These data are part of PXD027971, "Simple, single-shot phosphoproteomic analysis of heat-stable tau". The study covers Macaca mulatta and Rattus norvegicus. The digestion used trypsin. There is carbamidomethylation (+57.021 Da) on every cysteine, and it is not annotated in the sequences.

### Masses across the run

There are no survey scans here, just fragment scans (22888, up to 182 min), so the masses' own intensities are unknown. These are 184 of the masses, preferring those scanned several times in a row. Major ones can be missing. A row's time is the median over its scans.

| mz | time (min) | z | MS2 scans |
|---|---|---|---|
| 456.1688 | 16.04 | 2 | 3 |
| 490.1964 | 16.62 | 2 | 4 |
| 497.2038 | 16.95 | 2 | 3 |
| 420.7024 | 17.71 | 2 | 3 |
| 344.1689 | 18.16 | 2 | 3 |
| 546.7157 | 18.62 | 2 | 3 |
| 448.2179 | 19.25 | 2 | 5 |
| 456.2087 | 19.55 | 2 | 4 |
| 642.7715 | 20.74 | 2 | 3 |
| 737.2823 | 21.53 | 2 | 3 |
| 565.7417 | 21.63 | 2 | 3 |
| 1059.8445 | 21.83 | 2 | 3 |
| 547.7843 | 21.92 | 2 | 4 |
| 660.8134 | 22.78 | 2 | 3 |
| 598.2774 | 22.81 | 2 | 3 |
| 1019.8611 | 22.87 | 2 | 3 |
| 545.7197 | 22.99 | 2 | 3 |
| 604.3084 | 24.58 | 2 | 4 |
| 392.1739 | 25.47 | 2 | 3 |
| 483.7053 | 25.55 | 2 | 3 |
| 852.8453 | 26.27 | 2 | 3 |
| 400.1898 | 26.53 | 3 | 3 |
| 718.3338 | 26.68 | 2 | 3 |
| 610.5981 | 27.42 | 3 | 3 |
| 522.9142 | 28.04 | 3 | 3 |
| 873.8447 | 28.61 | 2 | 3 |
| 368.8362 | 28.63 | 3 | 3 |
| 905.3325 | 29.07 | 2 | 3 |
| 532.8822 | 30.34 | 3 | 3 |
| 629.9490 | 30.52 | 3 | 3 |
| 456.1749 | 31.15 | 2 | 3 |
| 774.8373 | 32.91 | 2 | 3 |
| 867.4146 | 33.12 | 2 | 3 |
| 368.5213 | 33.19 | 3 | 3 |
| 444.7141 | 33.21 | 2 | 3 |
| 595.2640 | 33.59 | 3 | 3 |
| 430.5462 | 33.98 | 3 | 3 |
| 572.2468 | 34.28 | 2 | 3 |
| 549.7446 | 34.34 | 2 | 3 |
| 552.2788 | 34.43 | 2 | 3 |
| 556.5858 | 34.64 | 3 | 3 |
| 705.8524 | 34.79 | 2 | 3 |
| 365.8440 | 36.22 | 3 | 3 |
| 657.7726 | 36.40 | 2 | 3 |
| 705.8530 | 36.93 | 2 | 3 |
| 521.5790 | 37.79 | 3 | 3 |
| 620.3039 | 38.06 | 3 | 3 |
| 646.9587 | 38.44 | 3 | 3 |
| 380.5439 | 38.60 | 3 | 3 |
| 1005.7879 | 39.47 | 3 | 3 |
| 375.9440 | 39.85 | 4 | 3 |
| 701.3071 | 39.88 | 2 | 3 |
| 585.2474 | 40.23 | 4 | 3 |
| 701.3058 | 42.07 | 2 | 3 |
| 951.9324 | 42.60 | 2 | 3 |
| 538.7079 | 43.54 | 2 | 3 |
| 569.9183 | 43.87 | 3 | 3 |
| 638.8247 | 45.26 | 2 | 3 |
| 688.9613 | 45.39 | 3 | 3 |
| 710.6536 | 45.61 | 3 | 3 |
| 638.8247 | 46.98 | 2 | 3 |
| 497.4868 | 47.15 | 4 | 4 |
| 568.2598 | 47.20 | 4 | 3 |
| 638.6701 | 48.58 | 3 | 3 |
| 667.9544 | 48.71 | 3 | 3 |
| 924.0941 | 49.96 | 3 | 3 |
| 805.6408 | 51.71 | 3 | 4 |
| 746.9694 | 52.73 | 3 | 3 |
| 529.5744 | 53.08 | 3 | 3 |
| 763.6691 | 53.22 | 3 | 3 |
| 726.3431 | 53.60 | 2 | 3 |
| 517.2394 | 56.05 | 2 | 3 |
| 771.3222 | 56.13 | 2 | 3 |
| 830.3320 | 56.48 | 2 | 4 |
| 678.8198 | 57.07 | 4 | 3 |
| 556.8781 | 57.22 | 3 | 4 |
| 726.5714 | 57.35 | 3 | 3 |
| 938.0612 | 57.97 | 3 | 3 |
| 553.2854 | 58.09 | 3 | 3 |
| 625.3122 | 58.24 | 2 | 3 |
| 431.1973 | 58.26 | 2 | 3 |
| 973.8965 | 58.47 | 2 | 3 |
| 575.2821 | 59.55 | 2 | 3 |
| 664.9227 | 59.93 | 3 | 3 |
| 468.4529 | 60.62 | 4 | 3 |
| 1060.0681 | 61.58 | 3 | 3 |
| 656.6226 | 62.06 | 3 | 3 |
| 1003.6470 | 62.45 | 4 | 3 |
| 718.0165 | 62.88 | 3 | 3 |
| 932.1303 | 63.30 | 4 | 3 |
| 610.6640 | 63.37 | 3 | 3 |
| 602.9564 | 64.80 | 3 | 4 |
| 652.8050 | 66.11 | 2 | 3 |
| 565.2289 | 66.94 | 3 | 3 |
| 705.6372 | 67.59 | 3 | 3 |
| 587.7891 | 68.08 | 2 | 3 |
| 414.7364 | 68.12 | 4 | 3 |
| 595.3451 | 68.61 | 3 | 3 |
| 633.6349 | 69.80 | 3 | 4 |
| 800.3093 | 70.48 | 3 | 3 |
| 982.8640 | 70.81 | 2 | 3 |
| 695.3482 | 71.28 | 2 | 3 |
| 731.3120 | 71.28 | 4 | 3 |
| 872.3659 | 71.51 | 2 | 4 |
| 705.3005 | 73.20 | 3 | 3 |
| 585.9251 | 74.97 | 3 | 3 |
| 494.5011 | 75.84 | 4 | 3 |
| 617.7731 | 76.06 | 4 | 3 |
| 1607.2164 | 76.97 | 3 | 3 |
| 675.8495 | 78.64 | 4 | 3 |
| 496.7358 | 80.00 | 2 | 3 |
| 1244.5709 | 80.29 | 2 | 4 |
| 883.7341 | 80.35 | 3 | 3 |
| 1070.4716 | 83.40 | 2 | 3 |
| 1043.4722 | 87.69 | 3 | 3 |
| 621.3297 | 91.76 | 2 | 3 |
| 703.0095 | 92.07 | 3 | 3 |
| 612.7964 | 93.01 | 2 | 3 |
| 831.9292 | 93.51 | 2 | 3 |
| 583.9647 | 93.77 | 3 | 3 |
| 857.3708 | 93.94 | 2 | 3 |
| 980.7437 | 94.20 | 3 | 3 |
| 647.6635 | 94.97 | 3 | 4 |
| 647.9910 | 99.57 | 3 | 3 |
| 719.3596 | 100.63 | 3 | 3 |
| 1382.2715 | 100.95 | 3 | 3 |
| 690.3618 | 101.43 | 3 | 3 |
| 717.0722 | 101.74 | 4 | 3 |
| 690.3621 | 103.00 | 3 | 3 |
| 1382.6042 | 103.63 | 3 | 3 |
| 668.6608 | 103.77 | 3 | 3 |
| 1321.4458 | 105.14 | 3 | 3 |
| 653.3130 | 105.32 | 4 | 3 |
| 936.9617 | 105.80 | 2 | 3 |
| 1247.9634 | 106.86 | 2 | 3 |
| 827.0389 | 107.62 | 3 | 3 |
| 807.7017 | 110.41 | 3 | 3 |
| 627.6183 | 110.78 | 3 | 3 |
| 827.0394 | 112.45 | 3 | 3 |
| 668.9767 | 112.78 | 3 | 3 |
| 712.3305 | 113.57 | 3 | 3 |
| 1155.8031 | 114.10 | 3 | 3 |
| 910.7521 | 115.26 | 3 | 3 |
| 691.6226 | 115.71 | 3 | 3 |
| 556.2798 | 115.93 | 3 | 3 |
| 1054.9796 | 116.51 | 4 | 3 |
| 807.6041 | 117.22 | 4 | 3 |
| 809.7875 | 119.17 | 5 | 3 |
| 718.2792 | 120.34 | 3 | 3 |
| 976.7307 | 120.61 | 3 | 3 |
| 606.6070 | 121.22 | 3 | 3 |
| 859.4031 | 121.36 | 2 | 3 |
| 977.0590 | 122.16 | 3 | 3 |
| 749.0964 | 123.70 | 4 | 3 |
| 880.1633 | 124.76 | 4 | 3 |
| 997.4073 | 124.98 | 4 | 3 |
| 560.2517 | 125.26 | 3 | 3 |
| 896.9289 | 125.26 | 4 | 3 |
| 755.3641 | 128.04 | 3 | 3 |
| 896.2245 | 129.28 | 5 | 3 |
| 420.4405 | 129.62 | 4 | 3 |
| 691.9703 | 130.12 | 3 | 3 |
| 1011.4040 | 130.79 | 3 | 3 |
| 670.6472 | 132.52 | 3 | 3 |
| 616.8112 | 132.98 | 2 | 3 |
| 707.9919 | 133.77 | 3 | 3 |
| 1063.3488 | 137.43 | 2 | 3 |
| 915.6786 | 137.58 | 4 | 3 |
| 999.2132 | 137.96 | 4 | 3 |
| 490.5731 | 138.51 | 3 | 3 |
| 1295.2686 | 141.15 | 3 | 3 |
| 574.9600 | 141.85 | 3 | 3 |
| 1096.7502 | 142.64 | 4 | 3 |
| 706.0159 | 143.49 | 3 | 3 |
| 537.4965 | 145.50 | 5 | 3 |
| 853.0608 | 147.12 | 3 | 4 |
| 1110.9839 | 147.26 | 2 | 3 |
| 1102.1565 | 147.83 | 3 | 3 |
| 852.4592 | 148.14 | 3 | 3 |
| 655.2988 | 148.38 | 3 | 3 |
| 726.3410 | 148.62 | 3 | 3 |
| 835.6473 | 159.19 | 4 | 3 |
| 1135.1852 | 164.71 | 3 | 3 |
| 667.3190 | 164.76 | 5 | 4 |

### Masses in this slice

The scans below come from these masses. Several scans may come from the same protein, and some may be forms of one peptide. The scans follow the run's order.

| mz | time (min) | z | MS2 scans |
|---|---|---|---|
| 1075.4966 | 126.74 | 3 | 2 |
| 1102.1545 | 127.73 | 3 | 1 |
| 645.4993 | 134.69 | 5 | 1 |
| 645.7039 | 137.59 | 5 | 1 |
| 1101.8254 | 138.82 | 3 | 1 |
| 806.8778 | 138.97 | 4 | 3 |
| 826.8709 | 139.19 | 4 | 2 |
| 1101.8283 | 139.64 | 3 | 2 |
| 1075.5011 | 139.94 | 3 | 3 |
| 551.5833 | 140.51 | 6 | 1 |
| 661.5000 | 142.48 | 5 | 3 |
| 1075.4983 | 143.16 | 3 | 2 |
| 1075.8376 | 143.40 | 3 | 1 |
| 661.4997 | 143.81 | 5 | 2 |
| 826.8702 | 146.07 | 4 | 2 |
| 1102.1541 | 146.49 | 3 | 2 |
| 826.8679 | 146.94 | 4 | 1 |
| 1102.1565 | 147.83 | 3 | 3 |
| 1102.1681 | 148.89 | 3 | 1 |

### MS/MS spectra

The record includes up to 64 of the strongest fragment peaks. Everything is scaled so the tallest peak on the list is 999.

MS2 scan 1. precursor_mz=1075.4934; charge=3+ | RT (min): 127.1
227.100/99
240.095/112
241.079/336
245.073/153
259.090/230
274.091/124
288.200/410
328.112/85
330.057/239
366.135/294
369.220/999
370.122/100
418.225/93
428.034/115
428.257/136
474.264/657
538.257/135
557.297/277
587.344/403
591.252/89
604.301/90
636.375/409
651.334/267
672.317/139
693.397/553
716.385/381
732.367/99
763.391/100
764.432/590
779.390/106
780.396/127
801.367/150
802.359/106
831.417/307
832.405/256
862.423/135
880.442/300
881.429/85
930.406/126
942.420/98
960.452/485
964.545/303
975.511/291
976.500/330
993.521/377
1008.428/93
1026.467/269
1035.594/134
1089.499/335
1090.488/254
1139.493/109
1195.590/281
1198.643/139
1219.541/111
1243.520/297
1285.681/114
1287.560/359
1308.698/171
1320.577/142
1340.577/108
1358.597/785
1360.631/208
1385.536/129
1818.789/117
Candidates, best first:
- ETSS(+79.97)PASPQNLQSDTPAFSYASLAGPAVPPR selected as M+1: 35%
- ETSSPAS(+79.97)PQNLQSDTPAFSYASLAGPAVPPR selected as M+1: 25%
- ETS(+79.97)SPASPQNLQSDTPAFSYASLAGPAVPPR selected as M+1: 10%
- ET(+79.97)SSPASPQN(+0.98)LQSDTPAFSYASLAGPAVPPR: 5%
What each peak is (best match): 369.220 (y(3)), 474.264 (y(10)-NH3²⁺), 764.432 (y(8)), 693.397 (y(7)), 636.375 (y(6)), 964.545 (y(10)), 1198.643 (y(12)), 1285.681 (y(13))

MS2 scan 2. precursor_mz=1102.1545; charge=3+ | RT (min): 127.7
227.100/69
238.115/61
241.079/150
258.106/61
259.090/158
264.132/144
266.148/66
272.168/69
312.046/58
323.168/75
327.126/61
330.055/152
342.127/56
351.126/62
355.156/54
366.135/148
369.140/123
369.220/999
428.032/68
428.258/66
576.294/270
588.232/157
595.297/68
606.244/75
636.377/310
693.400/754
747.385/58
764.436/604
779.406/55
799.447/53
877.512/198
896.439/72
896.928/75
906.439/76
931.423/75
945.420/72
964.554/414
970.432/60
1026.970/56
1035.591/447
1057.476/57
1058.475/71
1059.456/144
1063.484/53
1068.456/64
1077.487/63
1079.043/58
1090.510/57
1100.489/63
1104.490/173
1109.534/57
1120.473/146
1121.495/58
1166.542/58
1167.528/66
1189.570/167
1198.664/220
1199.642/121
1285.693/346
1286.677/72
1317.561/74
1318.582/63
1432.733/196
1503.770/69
Candidates, best first:
- ETSS(+79.97)PAS(+79.97)PQNLQSDTPAFSYASLAGPAVPPR selected as M+1: 30%
- ETSS(+79.97)PASPQNLQSDT(+79.97)PAFSYASLAGPAVPPR selected as M+1: 10%
- ETS(+79.97)SPAS(+79.97)PQNLQSDTPAFSYASLAGPAVPPR selected as M+1: 5%
- ETS(+79.97)S(+79.97)PASPQNLQSDTPAFSYASLAGPAVPPR selected as M+1: 5%
The doubt is over which residue is modified.
What each peak is (best match): 369.220 (y(3)), 693.400 (y(7)), 764.436 (y(8)), 1035.591 (y(11)), 964.554 (y(10)), 1285.693 (y(13)), 636.377 (y(6)), 1198.664 (y(12)), 877.512 (y(9)), 1432.733 (y(14)), 1503.770 (y(15)), 272.168 (y(2))

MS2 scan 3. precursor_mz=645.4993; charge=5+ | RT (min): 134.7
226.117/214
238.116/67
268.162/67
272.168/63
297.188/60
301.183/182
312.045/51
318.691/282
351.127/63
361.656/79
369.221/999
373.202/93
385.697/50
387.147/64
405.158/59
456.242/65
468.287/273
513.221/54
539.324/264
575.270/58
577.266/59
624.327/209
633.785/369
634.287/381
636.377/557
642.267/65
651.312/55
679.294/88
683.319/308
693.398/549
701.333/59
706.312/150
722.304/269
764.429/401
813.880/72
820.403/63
Candidates, best first:
- ETSSPASPQNLQSDTPAFSY(+79.97)ASLAGPAVPPR: 30%
- ETSSPASPQNLQSDTPAFSYAS(+79.97)LAGPAVPPR: 25%
- ETSSPAS(+79.97)PQNLQSDTPAFSYASLAGPAVPPR: 15%
- ETSSPASPQNLQSDTPAFS(+79.97)YASLAGPAVPPR: 5%
The doubt is over which residue is modified.
What each peak is (best match): 369.221 (y(3)), 636.377 (y(6)), 693.398 (y(7)), 764.429 (y(8)), 683.319 (y(13)²⁺), 318.691 (y(6)²⁺), 468.287 (y(4)), 539.324 (y(5)), 226.117 (PQ internal), 268.162 (PAV internal), 642.267 (b(7)-H2O), 387.147 (b(4)-H2O), 272.168 (y(2)), 405.158 (b(4))

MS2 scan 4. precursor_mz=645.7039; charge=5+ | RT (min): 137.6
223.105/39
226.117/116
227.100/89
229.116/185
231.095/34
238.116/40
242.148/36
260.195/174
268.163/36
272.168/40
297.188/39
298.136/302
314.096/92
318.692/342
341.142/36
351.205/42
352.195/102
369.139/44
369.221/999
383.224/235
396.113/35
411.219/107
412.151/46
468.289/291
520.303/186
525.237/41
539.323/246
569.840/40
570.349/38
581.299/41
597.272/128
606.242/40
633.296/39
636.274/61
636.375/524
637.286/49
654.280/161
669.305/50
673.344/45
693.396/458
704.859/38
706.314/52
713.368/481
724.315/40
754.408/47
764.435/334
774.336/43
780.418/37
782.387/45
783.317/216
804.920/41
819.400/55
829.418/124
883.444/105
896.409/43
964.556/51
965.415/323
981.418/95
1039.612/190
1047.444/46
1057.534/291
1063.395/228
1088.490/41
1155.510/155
Candidates, best first:
- ETSS(+79.97)PASPQNLQSDTPAFSYASLAGPAVPPR selected as M+1: 30%
- ETSSPASPQNLQSDTPAFSY(+79.97)ASLAGPAVPPR selected as M+1: 20%
- ETSSPAS(+79.97)PQNLQSDTPAFSYASLAGPAVPPR selected as M+1: 20%
- ETS(+79.97)SPASPQNLQSDTPAFSYASLAGPAVPPR selected as M+1: 10%
The doubt is over which residue is modified.
What each peak is (best match): 369.221 (y(3)), 636.375 (y(6)), 693.396 (y(7)), 318.692 (y(6)²⁺), 764.435 (y(8)), 468.289 (y(4)), 539.323 (y(5)), 226.117 (PQ internal), 352.195 (y(3)-NH3), 981.418 (b(10)-H3PO4), 964.556 (y(10)), 581.299 (PQNLQ internal), 272.168 (y(2)), 268.163 (PAV internal), 242.148 (LQ internal), 231.095 (b(2))

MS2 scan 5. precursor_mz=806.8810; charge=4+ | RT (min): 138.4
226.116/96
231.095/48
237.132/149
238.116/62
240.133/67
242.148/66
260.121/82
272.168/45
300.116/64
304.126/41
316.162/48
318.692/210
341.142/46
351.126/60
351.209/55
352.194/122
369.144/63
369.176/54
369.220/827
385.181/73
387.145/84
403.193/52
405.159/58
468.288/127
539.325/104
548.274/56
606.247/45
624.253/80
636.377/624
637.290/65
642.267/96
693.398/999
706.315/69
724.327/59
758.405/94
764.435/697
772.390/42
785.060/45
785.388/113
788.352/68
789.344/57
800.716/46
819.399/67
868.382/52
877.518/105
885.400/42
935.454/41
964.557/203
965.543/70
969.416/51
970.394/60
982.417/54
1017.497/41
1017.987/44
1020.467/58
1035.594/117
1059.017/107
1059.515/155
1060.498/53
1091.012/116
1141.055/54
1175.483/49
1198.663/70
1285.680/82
Candidates, best first:
- ETSSPAS(+79.97)PQNLQSDTPAFSYASLAGPAVPPR selected as M+1: 45%
- ETSSPASPQNLQSDT(+79.97)PAFSYASLAGPAVPPR selected as M+1: 20%
- ETSSPASPQNLQS(+79.97)DTPAFSYASLAGPAVPPR selected as M+1: 15%
The doubt is over which residue is modified.
What each peak is (best match): 693.398 (y(7)), 369.220 (y(3)), 764.435 (y(8)), 636.377 (y(6)), 318.692 (y(6)²⁺), 964.557 (y(10)), 468.288 (y(4)), 352.194 (y(3)-NH3), 1035.594 (y(11)), 877.518 (y(9)), 539.325 (y(5)), 226.116 (PQ internal), 642.267 (b(7)-H3PO4), 387.145 (b(4)-H2O), 1285.680 (y(13)), 242.148 (LQ internal), 637.290 (PAFSYA internal), 300.116 (b(3)-H2O), 405.159 (b(4)), 351.209 (y(3)-H2O), 403.193 (PAFS internal), 231.095 (b(2)), 316.162 (PAF internal), 272.168 (y(2))

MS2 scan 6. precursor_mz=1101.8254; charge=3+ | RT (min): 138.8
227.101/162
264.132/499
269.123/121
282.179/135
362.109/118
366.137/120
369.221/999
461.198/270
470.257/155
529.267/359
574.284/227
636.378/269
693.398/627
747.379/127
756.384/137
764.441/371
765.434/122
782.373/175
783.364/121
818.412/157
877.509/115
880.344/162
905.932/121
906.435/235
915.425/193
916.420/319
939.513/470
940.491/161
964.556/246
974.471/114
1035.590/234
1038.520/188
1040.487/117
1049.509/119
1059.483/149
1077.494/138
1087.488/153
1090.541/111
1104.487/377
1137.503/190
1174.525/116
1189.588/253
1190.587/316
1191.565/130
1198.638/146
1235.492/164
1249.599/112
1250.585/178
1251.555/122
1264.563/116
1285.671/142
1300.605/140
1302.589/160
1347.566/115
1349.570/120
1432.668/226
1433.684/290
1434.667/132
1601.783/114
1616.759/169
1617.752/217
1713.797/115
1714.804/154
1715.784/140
Candidates, best first:
- ETSS(+79.97)PAS(+79.97)PQNLQSDTPAFSYASLAGPAVPPR: 30%
- ETSS(+79.97)PASPQNLQSDT(+79.97)PAFSYASLAGPAVPPR: 15%
- ETSSPAS(+79.97)PQNLQSDT(+79.97)PAFSYASLAGPAVPPR: 5%
- ETS(+79.97)SPAS(+79.97)PQNLQSDTPAFSYASLAGPAVPPR: 5%
The doubt is over which residue is modified.
What each peak is (best match): 369.221 (y(3)), 693.398 (y(7)), 764.441 (y(8)), 636.378 (y(6)), 964.556 (y(10)), 1035.590 (y(11)), 1198.638 (y(12)), 1285.671 (y(13)), 877.509 (y(9))

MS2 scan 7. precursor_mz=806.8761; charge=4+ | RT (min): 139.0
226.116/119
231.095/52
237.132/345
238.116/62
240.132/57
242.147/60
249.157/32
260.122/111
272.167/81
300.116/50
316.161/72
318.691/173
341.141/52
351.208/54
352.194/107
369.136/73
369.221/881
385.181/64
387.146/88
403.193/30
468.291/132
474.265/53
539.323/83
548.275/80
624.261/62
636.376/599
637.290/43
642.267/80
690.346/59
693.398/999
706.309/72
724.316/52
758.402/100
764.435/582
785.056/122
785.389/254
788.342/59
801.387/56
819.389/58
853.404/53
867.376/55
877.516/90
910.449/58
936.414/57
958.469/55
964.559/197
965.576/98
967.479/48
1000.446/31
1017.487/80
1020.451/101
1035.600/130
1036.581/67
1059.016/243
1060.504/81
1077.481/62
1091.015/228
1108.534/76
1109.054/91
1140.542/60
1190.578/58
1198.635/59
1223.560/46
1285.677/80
Candidates, best first:
- ETSSPAS(+79.97)PQNLQSDTPAFSYASLAGPAVPPR selected as M+1: 40%
- ETSS(+79.97)PASPQNLQSDTPAFSYASLAGPAVPPR selected as M+1: 25%
- ETS(+79.97)SPASPQNLQSDTPAFSYASLAGPAVPPR selected as M+1: 10%
- ETSSPASPQNLQSDT(+79.97)PAFSYASLAGPAVPPR selected as M+1: 10%
The doubt is over which residue is modified.
What each peak is (best match): 693.398 (y(7)), 369.221 (y(3)), 636.376 (y(6)), 764.435 (y(8)), 964.559 (y(10)), 318.691 (y(6)²⁺), 468.291 (y(4)), 1035.600 (y(11)), 226.116 (PQ internal), 352.194 (y(3)-NH3), 877.516 (y(9)), 387.146 (b(4)-H2O), 539.323 (y(5)), 272.167 (y(2)), 642.267 (b(7)-H3PO4), 1285.677 (y(13)), 316.161 (PAF internal), 242.147 (LQ internal), 1198.635 (y(12)), 867.376 (b(9)-H3PO4), 351.208 (y(3)-H2O), 474.265 (y(10)-NH3²⁺), 231.095 (b(2)), 300.116 (b(3)-H2O), 637.290 (PAFSYA internal), 403.193 (PAFS internal)

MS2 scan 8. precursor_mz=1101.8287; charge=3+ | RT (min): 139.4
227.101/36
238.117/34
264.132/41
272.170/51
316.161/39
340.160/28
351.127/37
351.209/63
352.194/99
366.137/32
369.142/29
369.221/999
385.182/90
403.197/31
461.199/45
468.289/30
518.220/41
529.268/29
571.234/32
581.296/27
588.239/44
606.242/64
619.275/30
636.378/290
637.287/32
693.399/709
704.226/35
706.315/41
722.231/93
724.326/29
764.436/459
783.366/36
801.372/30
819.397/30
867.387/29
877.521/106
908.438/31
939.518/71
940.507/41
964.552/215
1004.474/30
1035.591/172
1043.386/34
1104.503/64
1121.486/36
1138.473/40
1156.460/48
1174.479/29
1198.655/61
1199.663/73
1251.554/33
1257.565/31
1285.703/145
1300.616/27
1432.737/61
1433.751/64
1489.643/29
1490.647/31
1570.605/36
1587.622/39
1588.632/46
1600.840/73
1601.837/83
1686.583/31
Candidates, best first:
- ETSS(+79.97)PAS(+79.97)PQNLQSDTPAFSYASLAGPAVPPR: 25%
- ETSS(+79.97)PASPQNLQSDT(+79.97)PAFSYASLAGPAVPPR: 25%
- ETSS(+79.97)PASPQNLQS(+79.97)DTPAFSYASLAGPAVPPR: 10%
- ETS(+79.97)SPAS(+79.97)PQNLQSDTPAFSYASLAGPAVPPR: 10%
The doubt is over which residue is modified.
What each peak is (best match): 369.221 (y(3)), 693.399 (y(7)), 764.436 (y(8)), 636.378 (y(6)), 964.552 (y(10)), 1035.591 (y(11)), 877.521 (y(9)), 352.194 (y(3)-NH3), 722.231 (b(7)-H3PO4), 1601.837 (y(16) iso1), 1600.840 (y(16)), 1199.663 (y(12) iso1), 1433.751 (y(14) iso1), 351.209 (y(3)-H2O), 1198.655 (y(12)), 1432.737 (y(14)), 272.170 (y(2)), 316.161 (PAF internal), 403.197 (PAFS internal), 1686.583 (b(15)-NH3), 468.289 (y(4)), 1174.479 (b(11)-H3PO4), 340.160 (PQN internal), 581.296 (PQNLQ internal)

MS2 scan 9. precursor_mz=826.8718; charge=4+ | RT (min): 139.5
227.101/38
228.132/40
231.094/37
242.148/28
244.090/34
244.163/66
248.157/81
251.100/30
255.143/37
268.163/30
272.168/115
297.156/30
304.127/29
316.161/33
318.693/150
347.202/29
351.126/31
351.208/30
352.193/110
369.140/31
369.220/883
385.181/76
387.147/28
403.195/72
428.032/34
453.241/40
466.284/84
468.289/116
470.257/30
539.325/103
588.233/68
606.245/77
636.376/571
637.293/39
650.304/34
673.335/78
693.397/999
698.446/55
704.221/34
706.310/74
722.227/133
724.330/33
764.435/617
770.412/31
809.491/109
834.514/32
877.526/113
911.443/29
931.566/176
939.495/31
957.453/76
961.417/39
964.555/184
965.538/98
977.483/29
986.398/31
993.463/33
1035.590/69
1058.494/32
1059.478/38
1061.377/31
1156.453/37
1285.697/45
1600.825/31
Candidates, best first:
- ETSS(+79.97)PAS(+79.97)PQNLQSDTPAFSYASLAGPAVPPR selected as M+1: 50%
- ETS(+79.97)SPAS(+79.97)PQNLQSDTPAFSYASLAGPAVPPR selected as M+1: 15%
- ETSS(+79.97)PASPQNLQSDT(+79.97)PAFSYASLAGPAVPPR selected as M+1: 10%
- ETSS(+79.97)PASPQNLQS(+79.97)DTPAFSYASLAGPAVPPR selected as M+1: 5%
The doubt is over which residue is modified.
What each peak is (best match): 693.397 (y(7)), 369.220 (y(3)), 764.435 (y(8)), 636.376 (y(6)), 964.555 (y(10)), 318.693 (y(6)²⁺), 722.227 (b(7)-H3PO4), 468.289 (y(4)), 272.168 (y(2)), 877.526 (y(9)), 352.193 (y(3)-NH3), 539.325 (y(5)), 403.195 (PAFS internal), 1035.590 (y(11)), 228.132 (NL internal), 453.241 (PQNL internal), 637.293 (PAFSYA internal), 255.143 (y(2)-NH3), 231.094 (b(2)), 316.161 (PAF internal), 1061.377 (b(10)-H3PO4), 1600.825 (y(16)), 297.156 (AGPA internal), 351.208 (y(3)-H2O), 268.163 (PAV internal), 251.100 (SY internal), 347.202 (y(7)²⁺), 242.148 (LQ internal), 387.147 (b(4)-H3PO4)

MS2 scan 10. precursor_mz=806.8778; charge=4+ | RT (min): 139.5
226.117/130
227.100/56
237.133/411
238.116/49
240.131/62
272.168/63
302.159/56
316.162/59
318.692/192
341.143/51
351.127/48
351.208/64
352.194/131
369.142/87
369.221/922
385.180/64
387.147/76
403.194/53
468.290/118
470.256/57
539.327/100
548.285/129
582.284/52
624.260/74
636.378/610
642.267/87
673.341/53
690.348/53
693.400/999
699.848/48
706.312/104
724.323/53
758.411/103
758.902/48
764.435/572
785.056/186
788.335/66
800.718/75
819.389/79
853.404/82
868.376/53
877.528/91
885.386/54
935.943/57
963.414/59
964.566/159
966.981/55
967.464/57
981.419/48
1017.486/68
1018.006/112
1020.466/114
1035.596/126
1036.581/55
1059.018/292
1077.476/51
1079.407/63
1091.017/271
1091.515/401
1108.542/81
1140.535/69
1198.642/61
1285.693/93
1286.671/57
Candidates, best first:
- ETSS(+79.97)PASPQNLQSDTPAFSYASLAGPAVPPR selected as M+1: 35%
- ETSSPAS(+79.97)PQNLQSDTPAFSYASLAGPAVPPR selected as M+1: 30%
- ETSSPASPQNLQSDT(+79.97)PAFSYASLAGPAVPPR selected as M+1: 10%
- ETSSPASPQNLQS(+79.97)DTPAFSYASLAGPAVPPR selected as M+1: 5%
The doubt is over which residue is modified.
What each peak is (best match): 693.400 (y(7)), 369.221 (y(3)), 636.378 (y(6)), 764.435 (y(8)), 318.692 (y(6)²⁺), 964.566 (y(10)), 352.194 (y(3)-NH3), 226.117 (PQ internal), 1035.596 (y(11)), 468.290 (y(4)), 539.327 (y(5)), 1285.693 (y(13)), 877.528 (y(9)), 642.267 (b(7)-H3PO4), 387.147 (b(4)-H3PO4), 1079.407 (b(10)), 272.168 (y(2)), 1198.642 (y(12)), 316.162 (PAF internal), 403.194 (PAFS internal), 981.419 (b(10)-H3PO4)

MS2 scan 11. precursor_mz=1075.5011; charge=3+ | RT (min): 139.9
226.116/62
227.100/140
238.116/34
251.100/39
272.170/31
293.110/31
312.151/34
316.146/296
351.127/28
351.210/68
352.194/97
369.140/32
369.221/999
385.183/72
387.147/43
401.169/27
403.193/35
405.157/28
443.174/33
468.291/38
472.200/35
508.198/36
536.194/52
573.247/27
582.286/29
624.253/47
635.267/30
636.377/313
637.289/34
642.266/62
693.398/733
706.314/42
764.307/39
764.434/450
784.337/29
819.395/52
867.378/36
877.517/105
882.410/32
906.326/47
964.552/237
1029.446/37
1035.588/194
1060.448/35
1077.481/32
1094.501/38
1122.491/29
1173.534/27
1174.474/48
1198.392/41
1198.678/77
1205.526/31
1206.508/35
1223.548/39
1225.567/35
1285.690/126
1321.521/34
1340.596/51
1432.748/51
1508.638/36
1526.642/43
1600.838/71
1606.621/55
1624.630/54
Candidates, best first:
- ETSSPAS(+79.97)PQNLQSDTPAFSYASLAGPAVPPR selected as M+1: 50%
- ETSSPASPQNLQ(+0.98)S(+79.97)DTPAFSYASLAGPAVPPR: 30%
- ETSSPASPQN(+0.98)LQS(+79.97)DTPAFSYASLAGPAVPPR: 10%
What each peak is (best match): 369.221 (y(3)), 693.398 (y(7)), 764.434 (y(8)), 636.377 (y(6)), 964.552 (y(10)), 1035.588 (y(11)), 1285.690 (y(13)), 877.517 (y(9)), 352.194 (y(3)-NH3), 1600.838 (y(16)), 351.210 (y(3)-H2O), 226.116 (PQ internal), 642.266 (b(7)-H3PO4), 1606.621 (b(15)-NH3), 1432.748 (y(14)), 1174.474 (b(11)-H2O), 387.147 (b(4)-H2O), 251.100 (SY internal), 1094.501 (b(11)-H3PO4), 468.291 (y(4)), 867.378 (b(9)-H3PO4), 403.193 (PAFS internal), 637.289 (PAFSYA internal), 272.170 (y(2)), 405.157 (b(4)), 573.247 (b(6))

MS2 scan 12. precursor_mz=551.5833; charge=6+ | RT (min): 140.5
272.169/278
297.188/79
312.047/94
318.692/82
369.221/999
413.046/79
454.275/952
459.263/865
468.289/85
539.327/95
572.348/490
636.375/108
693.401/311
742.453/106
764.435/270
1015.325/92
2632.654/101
Candidates, best first:
- ETSSPAS(+79.97)PQNLQSDTPAFSYAS(+79.97)LAGPAVPPR selected as M+1: 15%
- ETSS(+79.97)PASPQNLQSDTPAFSYAS(+79.97)LAGPAVPPR selected as M+1: 15%
The doubt is over which residue is modified.
What each peak is (best match): 369.221 (y(3)), 693.401 (y(7)), 272.169 (y(2)), 764.435 (y(8)), 636.375 (y(6)), 539.327 (y(5)), 468.289 (y(4)), 318.692 (y(6)²⁺)

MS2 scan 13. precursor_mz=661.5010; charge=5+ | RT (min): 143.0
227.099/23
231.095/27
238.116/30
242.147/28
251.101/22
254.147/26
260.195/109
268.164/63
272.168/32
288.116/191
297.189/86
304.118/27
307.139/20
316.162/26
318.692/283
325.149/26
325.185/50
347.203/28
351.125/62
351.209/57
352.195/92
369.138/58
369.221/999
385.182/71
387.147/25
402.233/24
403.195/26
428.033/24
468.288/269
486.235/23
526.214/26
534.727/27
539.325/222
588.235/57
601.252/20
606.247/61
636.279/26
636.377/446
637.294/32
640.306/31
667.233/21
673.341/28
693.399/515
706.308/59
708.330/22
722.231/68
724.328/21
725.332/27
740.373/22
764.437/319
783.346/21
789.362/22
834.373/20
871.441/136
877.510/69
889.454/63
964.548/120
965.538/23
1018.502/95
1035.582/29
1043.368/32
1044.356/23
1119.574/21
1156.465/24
Candidates, best first:
- ETSS(+79.97)PAS(+79.97)PQNLQSDTPAFSYASLAGPAVPPR: 20%
- ETSS(+79.97)PASPQNLQSDT(+79.97)PAFSYASLAGPAVPPR: 15%
- ETSS(+79.97)PASPQNLQSDTPAFS(+79.97)YASLAGPAVPPR: 10%
- ETS(+79.97)SPAS(+79.97)PQNLQSDTPAFSYASLAGPAVPPR: 5%
The doubt is over which residue is modified.
What each peak is (best match): 369.221 (y(3)), 693.399 (y(7)), 636.377 (y(6)), 764.437 (y(8)), 318.692 (y(6)²⁺), 468.288 (y(4)), 539.325 (y(5)), 964.548 (y(10)), 352.195 (y(3)-NH3), 877.510 (y(9)), 722.231 (b(7)-H3PO4), 268.164 (PAV internal), 351.209 (y(3)-H2O), 325.185 (GPAV internal), 272.168 (y(2)), 637.294 (PAFSYA internal), 1035.582 (y(11)), 347.203 (y(7)²⁺), 242.147 (LQ internal), 231.095 (b(2)), 403.195 (PAFS internal), 316.162 (PAF internal), 387.147 (b(4)-H3PO4), 251.101 (SY internal)

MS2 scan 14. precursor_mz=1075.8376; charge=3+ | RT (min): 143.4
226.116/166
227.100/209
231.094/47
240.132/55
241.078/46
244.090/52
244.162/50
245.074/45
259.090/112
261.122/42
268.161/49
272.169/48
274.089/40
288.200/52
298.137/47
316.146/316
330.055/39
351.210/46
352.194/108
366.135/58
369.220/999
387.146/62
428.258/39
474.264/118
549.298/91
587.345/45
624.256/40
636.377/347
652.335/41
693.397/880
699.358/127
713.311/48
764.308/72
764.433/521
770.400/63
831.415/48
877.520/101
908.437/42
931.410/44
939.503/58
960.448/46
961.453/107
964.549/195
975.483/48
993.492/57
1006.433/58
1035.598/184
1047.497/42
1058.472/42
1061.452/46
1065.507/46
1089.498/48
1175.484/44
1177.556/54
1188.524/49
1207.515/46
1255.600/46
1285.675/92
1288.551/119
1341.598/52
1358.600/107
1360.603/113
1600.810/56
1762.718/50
Candidates, best first:
- ETSSPAS(+79.97)PQNLQSDTPAFSYASLAGPAVPPR selected as M+2: 35%
- ETSS(+79.97)PASPQNLQSDTPAFSYASLAGPAVPPR selected as M+2: 35%
- ETS(+79.97)SPASPQNLQSDTPAFSYASLAGPAVPPR selected as M+2: 10%
The doubt is over which residue is modified.
What each peak is (best match): 369.220 (y(3)), 693.397 (y(7)), 764.433 (y(8)), 636.377 (y(6)), 964.549 (y(10)), 226.116 (PQ internal), 474.264 (y(10)-NH3²⁺), 352.194 (y(3)-NH3), 877.520 (y(9)), 1285.675 (y(13)), 387.146 (b(4)-H2O), 268.161 (PAV internal), 272.169 (y(2)), 231.094 (b(2)), 351.210 (y(3)-H2O)

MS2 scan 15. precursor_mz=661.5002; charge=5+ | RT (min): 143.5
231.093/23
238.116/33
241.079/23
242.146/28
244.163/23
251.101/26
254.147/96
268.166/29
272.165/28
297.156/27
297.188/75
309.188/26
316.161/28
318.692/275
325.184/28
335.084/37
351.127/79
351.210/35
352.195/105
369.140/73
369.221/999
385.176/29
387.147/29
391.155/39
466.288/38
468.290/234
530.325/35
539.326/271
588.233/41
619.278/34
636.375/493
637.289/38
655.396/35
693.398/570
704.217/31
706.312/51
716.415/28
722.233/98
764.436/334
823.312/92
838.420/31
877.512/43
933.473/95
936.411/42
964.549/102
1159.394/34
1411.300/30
Candidates, best first:
- ETSS(+79.97)PAS(+79.97)PQNLQSDTPAFSYASLAGPAVPPR: 25%
- ETSS(+79.97)PASPQNLQSDTPAFS(+79.97)YASLAGPAVPPR: 10%
- ETSS(+79.97)PASPQNLQSDT(+79.97)PAFSYASLAGPAVPPR: 10%
- ETS(+79.97)SPAS(+79.97)PQNLQSDTPAFSYASLAGPAVPPR: 5%
The doubt is over which residue is modified.
What each peak is (best match): 369.221 (y(3)), 693.398 (y(7)), 636.375 (y(6)), 764.436 (y(8)), 318.692 (y(6)²⁺), 539.326 (y(5)), 468.290 (y(4)), 352.195 (y(3)-NH3), 964.549 (y(10)), 722.233 (b(7)-H3PO4), 877.512 (y(9)), 637.289 (PAFSYA internal), 351.210 (y(3)-H2O), 268.166 (PAV internal), 387.147 (b(4)-H3PO4), 272.165 (y(2)), 316.161 (PAF internal), 325.184 (GPAV internal), 242.146 (LQ internal), 297.156 (AGPA internal), 251.101 (SY internal), 231.093 (b(2))

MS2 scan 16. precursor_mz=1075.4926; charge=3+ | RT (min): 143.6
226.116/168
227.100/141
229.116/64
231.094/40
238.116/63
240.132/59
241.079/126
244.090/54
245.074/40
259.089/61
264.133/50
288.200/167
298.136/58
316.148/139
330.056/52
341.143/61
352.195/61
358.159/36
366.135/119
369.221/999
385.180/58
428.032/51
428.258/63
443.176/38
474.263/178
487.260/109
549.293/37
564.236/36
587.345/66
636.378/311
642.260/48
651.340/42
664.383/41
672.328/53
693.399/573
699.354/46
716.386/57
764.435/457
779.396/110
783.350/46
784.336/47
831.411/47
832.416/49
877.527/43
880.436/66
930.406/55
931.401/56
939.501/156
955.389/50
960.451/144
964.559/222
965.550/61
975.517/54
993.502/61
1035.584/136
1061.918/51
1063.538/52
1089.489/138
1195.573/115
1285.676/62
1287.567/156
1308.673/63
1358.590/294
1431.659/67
Candidates, best first:
- ETSS(+79.97)PASPQNLQSDTPAFSYASLAGPAVPPR selected as M+1: 25%
- ETS(+79.97)SPASPQN(+0.98)LQSDTPAFSYASLAGPAVPPR: 20%
- ETSSPAS(+79.97)PQNLQSDTPAFSYASLAGPAVPPR selected as M+1: 15%
- ETS(+79.97)SPASPQNLQSDTPAFSYASLAGPAVPPR selected as M+1: 10%
What each peak is (best match): 369.221 (y(3)), 693.399 (y(7)), 764.435 (y(8)), 636.378 (y(6)), 964.559 (y(10)), 474.263 (y(10)-NH3²⁺), 226.116 (PQ internal), 1035.584 (y(11)), 1285.676 (y(13)), 352.195 (y(3)-NH3), 642.260 (b(7)-H3PO4), 877.527 (y(9)), 231.094 (b(2))

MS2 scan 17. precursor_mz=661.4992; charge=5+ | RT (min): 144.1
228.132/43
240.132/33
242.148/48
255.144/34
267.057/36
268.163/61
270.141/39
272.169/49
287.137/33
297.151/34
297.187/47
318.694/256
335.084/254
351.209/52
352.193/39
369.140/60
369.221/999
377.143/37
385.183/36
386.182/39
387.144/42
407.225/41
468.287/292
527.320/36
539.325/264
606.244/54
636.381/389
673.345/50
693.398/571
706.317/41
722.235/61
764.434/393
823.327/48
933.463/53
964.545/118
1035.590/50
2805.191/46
Candidates, best first:
- ETSS(+79.97)PAS(+79.97)PQNLQSDTPAFSYASLAGPAVPPR: 25%
- ETSS(+79.97)PASPQNLQSDT(+79.97)PAFSYASLAGPAVPPR: 10%
- ETSS(+79.97)PASPQNLQSDTPAFS(+79.97)YASLAGPAVPPR: 10%
- ETS(+79.97)SPAS(+79.97)PQNLQSDTPAFSYASLAGPAVPPR: 5%
The doubt is over which residue is modified.
What each peak is (best match): 369.221 (y(3)), 693.398 (y(7)), 764.434 (y(8)), 636.381 (y(6)), 468.287 (y(4)), 539.325 (y(5)), 318.694 (y(6)²⁺), 964.545 (y(10)), 722.235 (b(7)-H3PO4), 268.163 (PAV internal), 351.209 (y(3)-H2O), 1035.590 (y(11)), 272.169 (y(2)), 242.148 (LQ internal), 228.132 (NL internal), 387.144 (b(4)-H3PO4), 270.141 (TPA internal), 352.193 (y(3)-NH3), 297.151 (AGPA internal), 255.144 (y(2)-NH3)

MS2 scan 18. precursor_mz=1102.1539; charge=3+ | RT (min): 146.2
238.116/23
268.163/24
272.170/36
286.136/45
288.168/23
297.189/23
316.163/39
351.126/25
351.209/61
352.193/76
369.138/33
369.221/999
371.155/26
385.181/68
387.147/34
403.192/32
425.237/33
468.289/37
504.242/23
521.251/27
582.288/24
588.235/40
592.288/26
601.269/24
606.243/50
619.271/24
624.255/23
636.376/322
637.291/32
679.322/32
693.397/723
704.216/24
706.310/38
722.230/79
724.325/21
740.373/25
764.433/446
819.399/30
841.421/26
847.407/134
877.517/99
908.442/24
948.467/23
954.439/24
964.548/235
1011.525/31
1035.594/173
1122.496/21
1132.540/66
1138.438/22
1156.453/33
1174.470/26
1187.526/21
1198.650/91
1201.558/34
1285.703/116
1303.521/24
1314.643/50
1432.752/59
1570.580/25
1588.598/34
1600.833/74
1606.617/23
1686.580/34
Candidates, best first:
- ETSS(+79.97)PAS(+79.97)PQNLQSDTPAFSYASLAGPAVPPR selected as M+1: 40%
- ETSS(+79.97)PASPQNLQSDT(+79.97)PAFSYASLAGPAVPPR selected as M+1: 15%
- ETS(+79.97)SPAS(+79.97)PQNLQSDTPAFSYASLAGPAVPPR selected as M+1: 10%
- ET(+79.97)SSPAS(+79.97)PQNLQSDTPAFSYASLAGPAVPPR selected as M+1: 5%
The doubt is over which residue is modified.
What each peak is (best match): 369.221 (y(3)), 693.397 (y(7)), 764.433 (y(8)), 636.376 (y(6)), 964.548 (y(10)), 1035.594 (y(11)), 877.517 (y(9)), 1198.650 (y(12)), 722.230 (b(7)-H3PO4), 352.193 (y(3)-NH3), 1600.833 (y(16)), 351.209 (y(3)-H2O), 1432.752 (y(14)), 316.163 (PAF internal), 468.289 (y(4)), 272.170 (y(2)), 387.147 (b(4)-H3PO4), 1686.580 (b(15)-NH3), 403.192 (PAFS internal), 637.291 (PAFSYA internal), 1174.470 (b(11)-H3PO4), 268.163 (PAV internal)

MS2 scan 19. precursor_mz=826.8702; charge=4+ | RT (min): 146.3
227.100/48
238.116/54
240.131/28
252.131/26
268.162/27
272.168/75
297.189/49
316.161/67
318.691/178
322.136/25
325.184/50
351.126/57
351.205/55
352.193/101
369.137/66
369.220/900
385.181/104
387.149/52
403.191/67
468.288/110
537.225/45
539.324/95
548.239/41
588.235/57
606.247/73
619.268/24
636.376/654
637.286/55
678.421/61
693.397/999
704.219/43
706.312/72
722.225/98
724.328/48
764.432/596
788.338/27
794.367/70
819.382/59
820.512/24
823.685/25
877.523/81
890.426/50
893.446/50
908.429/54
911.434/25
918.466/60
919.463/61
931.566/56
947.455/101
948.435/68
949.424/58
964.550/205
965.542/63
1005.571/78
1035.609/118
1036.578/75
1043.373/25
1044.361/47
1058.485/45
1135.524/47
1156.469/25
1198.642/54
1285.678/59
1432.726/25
Candidates, best first:
- ETSS(+79.97)PAS(+79.97)PQNLQSDTPAFSYASLAGPAVPPR selected as M+1: 30%
- ETSS(+79.97)PASPQNLQSDT(+79.97)PAFSYASLAGPAVPPR selected as M+1: 15%
- ETSSPAS(+79.97)PQNLQSDT(+79.97)PAFSYASLAGPAVPPR selected as M+1: 10%
- ETS(+79.97)SPAS(+79.97)PQNLQSDTPAFSYASLAGPAVPPR selected as M+1: 10%
The doubt is over which residue is modified.
What each peak is (best match): 693.397 (y(7)), 369.220 (y(3)), 636.376 (y(6)), 764.432 (y(8)), 964.550 (y(10)), 318.691 (y(6)²⁺), 468.288 (y(4)), 352.193 (y(3)-NH3), 722.225 (b(7)-H3PO4), 539.324 (y(5)), 877.523 (y(9)), 272.168 (y(2)), 403.191 (PAFS internal), 316.161 (PAF internal), 1285.678 (y(13)), 1198.642 (y(12)), 387.149 (b(4)-H3PO4), 325.184 (GPAV internal), 268.162 (PAV internal), 322.136 (SYA internal)

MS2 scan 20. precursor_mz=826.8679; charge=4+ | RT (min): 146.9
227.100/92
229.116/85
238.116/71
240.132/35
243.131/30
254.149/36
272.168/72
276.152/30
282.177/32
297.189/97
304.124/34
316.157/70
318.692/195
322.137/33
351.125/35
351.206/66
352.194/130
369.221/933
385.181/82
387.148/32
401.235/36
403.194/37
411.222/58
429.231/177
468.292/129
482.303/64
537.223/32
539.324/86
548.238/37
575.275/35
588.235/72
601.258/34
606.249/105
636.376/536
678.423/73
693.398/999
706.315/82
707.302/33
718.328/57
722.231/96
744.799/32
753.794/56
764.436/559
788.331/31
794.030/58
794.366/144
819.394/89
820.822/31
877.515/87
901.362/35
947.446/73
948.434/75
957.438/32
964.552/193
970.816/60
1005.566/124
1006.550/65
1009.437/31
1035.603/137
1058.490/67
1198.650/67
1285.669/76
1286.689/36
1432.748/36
Candidates, best first:
- ETSS(+79.97)PAS(+79.97)PQNLQSDTPAFSYASLAGPAVPPR selected as M+1: 35%
- ETSS(+79.97)PASPQNLQSDT(+79.97)PAFSYASLAGPAVPPR selected as M+1: 15%
- ETSSPAS(+79.97)PQNLQSDT(+79.97)PAFSYASLAGPAVPPR selected as M+1: 10%
- ETS(+79.97)SPAS(+79.97)PQNLQSDTPAFSYASLAGPAVPPR selected as M+1: 10%
The doubt is over which residue is modified.
What each peak is (best match): 693.398 (y(7)), 369.221 (y(3)), 764.436 (y(8)), 636.376 (y(6)), 318.692 (y(6)²⁺), 964.552 (y(10)), 352.194 (y(3)-NH3), 468.292 (y(4)), 722.231 (b(7)-H3PO4), 877.515 (y(9)), 539.324 (y(5)), 1285.669 (y(13)), 272.168 (y(2)), 1198.650 (y(12)), 403.194 (PAFS internal), 1432.748 (y(14)), 304.124 (SYA-H2O internal), 322.137 (SYA internal), 387.148 (b(4)-H3PO4)

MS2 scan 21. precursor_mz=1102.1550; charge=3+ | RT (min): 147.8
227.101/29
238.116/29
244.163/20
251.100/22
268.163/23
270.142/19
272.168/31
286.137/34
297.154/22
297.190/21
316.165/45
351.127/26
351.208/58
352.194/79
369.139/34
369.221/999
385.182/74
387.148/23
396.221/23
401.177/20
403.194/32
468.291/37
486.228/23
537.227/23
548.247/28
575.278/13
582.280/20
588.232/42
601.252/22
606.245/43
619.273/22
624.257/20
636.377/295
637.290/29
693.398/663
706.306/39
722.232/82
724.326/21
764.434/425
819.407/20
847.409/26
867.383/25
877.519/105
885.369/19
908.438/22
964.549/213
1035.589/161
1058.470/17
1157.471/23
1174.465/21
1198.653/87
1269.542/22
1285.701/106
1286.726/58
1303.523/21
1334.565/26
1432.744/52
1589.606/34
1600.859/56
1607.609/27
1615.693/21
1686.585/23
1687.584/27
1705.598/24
Candidates, best first:
- ETSS(+79.97)PAS(+79.97)PQNLQSDTPAFSYASLAGPAVPPR selected as M+1: 25%
- ETSS(+79.97)PASPQNLQSDT(+79.97)PAFSYASLAGPAVPPR selected as M+1: 20%
- ETSS(+79.97)PASPQNLQS(+79.97)DTPAFSYASLAGPAVPPR selected as M+1: 5%
- ETS(+79.97)SPAS(+79.97)PQNLQSDTPAFSYASLAGPAVPPR selected as M+1: 5%
The doubt is over which residue is modified.
What each peak is (best match): 369.221 (y(3)), 693.398 (y(7)), 764.434 (y(8)), 636.377 (y(6)), 964.549 (y(10)), 1035.589 (y(11)), 877.519 (y(9)), 1198.653 (y(12)), 722.232 (b(7)-H3PO4), 352.194 (y(3)-NH3), 351.208 (y(3)-H2O), 1432.744 (y(14)), 316.165 (PAF internal), 468.291 (y(4)), 403.194 (PAFS internal), 272.168 (y(2)), 637.290 (PAFSYA internal), 1687.584 (b(15)-NH3 iso1), 387.148 (b(4)-H3PO4), 1686.585 (b(15)-NH3), 268.163 (PAV internal), 297.154 (AGPA internal), 251.100 (SY internal), 1174.465 (b(11)-H3PO4), 270.142 (TPA internal)

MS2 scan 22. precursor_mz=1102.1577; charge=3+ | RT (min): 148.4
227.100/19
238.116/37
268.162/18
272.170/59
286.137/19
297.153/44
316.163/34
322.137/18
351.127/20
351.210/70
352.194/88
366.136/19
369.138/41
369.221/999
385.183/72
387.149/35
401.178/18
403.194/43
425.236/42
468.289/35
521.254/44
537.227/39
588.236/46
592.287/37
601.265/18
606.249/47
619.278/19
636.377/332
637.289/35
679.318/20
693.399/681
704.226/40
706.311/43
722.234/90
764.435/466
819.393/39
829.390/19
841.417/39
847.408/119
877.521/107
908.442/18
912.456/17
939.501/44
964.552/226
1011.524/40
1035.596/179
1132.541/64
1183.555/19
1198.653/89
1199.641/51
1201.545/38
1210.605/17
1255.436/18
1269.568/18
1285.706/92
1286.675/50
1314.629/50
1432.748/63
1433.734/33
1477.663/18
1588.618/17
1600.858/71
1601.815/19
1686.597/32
Candidates, best first:
- ETSS(+79.97)PAS(+79.97)PQNLQSDTPAFSYASLAGPAVPPR selected as M+1: 30%
- ETSS(+79.97)PASPQNLQSDT(+79.97)PAFSYASLAGPAVPPR selected as M+1: 20%
- ETS(+79.97)SPAS(+79.97)PQNLQSDTPAFSYASLAGPAVPPR selected as M+1: 10%
- ETSS(+79.97)PASPQNLQS(+79.97)DTPAFSYASLAGPAVPPR selected as M+1: 5%
The doubt is over which residue is modified.
What each peak is (best match): 369.221 (y(3)), 693.399 (y(7)), 764.435 (y(8)), 636.377 (y(6)), 964.552 (y(10)), 1035.596 (y(11)), 877.521 (y(9)), 722.234 (b(7)-H3PO4), 1198.653 (y(12)), 352.194 (y(3)-NH3), 1600.858 (y(16)), 351.210 (y(3)-H2O), 1432.748 (y(14)), 272.170 (y(2)), 297.153 (AGPA internal), 403.194 (PAFS internal), 387.149 (b(4)-H3PO4), 468.289 (y(4)), 316.163 (PAF internal), 1686.597 (b(15)-NH3), 322.137 (SYA internal), 268.162 (PAV internal), 1255.436 (b(11)-NH3)

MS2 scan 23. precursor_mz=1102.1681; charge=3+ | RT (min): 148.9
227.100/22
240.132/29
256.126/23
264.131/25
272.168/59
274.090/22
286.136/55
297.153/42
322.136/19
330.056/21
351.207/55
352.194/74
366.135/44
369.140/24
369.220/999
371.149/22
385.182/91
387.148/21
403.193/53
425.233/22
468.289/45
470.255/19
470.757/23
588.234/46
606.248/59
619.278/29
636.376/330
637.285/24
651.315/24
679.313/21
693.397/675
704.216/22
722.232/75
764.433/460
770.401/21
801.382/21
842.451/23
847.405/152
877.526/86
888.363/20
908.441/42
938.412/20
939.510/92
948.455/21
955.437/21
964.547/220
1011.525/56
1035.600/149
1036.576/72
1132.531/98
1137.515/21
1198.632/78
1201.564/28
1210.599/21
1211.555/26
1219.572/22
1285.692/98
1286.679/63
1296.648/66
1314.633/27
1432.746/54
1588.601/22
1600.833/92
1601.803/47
Candidates, best first:
- ETSS(+79.97)PASPQNLQSDT(+79.97)PAFSYASLAGPAVPPR selected as M+1: 30%
- ETSS(+79.97)PAS(+79.97)PQNLQSDTPAFSYASLAGPAVPPR selected as M+1: 20%
- ETSSPAS(+79.97)PQNLQSDT(+79.97)PAFSYASLAGPAVPPR selected as M+1: 10%
- ETS(+79.97)SPASPQNLQSDT(+79.97)PAFSYASLAGPAVPPR selected as M+1: 10%
The doubt is over which residue is modified.
What each peak is (best match): 369.220 (y(3)), 693.397 (y(7)), 764.433 (y(8)), 636.376 (y(6)), 964.547 (y(10)), 1600.833 (y(16)), 722.232 (b(7)-H2O), 352.194 (y(3)-NH3), 272.168 (y(2)), 1432.746 (y(14)), 403.193 (PAFS internal), 468.289 (y(4)), 297.153 (AGPA internal), 256.126 (PAS internal), 387.148 (b(4)-H3PO4), 322.136 (SYA internal)

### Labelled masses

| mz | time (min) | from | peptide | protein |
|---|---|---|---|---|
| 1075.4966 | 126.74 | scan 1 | ETSS(+79.97)PASPQNLQSDTPAFSYASLAGPAVPPR selected as M+1 (only a guess) | Map1a, if the peptide is right |
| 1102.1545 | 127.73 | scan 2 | ETSS(+79.97)PAS(+79.97)PQNLQSDTPAFSYASLAGPAVPPR selected as M+1 (only a guess) | Map1a, if the peptide is right |
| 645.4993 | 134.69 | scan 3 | ETSSPASPQNLQSDTPAFSY(+79.97)ASLAGPAVPPR (only a guess) | Map1a, if the peptide is right |
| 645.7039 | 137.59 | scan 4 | ETSS(+79.97)PASPQNLQSDTPAFSYASLAGPAVPPR selected as M+1 (only a guess) | Map1a, if the peptide is right |
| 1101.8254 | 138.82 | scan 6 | ETSS(+79.97)PAS(+79.97)PQNLQSDTPAFSYASLAGPAVPPR (only a guess) | Map1a, if the peptide is right |
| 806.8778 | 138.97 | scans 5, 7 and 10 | ETSSPAS(+79.97)PQNLQSDTPAFSYASLAGPAVPPR selected as M+1 (site uncertain) | Map1a |
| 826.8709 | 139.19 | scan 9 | ETSS(+79.97)PAS(+79.97)PQNLQSDTPAFSYASLAGPAVPPR selected as M+1 (uncertain) | Map1a, if the peptide is right |
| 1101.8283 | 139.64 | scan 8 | ETSS(+79.97)PAS(+79.97)PQNLQSDTPAFSYASLAGPAVPPR (only a guess) | Map1a, if the peptide is right |
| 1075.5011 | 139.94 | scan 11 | ETSSPAS(+79.97)PQNLQSDTPAFSYASLAGPAVPPR selected as M+1 (modification uncertain) | Map1a |
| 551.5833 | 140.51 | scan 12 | ETSSPAS(+79.97)PQNLQSDTPAFSYAS(+79.97)LAGPAVPPR selected as M+1 (only a guess) | Map1a, if the peptide is right |
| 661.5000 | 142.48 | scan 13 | ETSS(+79.97)PAS(+79.97)PQNLQSDTPAFSYASLAGPAVPPR (only a guess) | Map1a, if the peptide is right |
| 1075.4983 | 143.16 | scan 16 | ETSS(+79.97)PASPQNLQSDTPAFSYASLAGPAVPPR selected as M+1 (only a guess) | Map1a, if the peptide is right |
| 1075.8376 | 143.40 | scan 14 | ETSSPAS(+79.97)PQNLQSDTPAFSYASLAGPAVPPR selected as M+2 (only a guess) | Map1a, if the peptide is right |
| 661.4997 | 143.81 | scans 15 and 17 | ETSS(+79.97)PAS(+79.97)PQNLQSDTPAFSYASLAGPAVPPR (only a guess) | Map1a, if the peptide is right |
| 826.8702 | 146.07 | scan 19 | ETSS(+79.97)PAS(+79.97)PQNLQSDTPAFSYASLAGPAVPPR selected as M+1 (only a guess) | Map1a, if the peptide is right |
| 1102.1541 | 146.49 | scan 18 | ETSS(+79.97)PAS(+79.97)PQNLQSDTPAFSYASLAGPAVPPR selected as M+1 (only a guess) | Map1a, if the peptide is right |
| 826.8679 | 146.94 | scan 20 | ETSS(+79.97)PAS(+79.97)PQNLQSDTPAFSYASLAGPAVPPR selected as M+1 (only a guess) | Map1a, if the peptide is right |
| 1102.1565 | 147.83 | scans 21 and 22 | ETSS(+79.97)PAS(+79.97)PQNLQSDTPAFSYASLAGPAVPPR selected as M+1 (only a guess) | Map1a, if the peptide is right |
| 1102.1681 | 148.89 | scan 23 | ETSS(+79.97)PASPQNLQSDT(+79.97)PAFSYASLAGPAVPPR selected as M+1 (only a guess) | Map1a, if the peptide is right |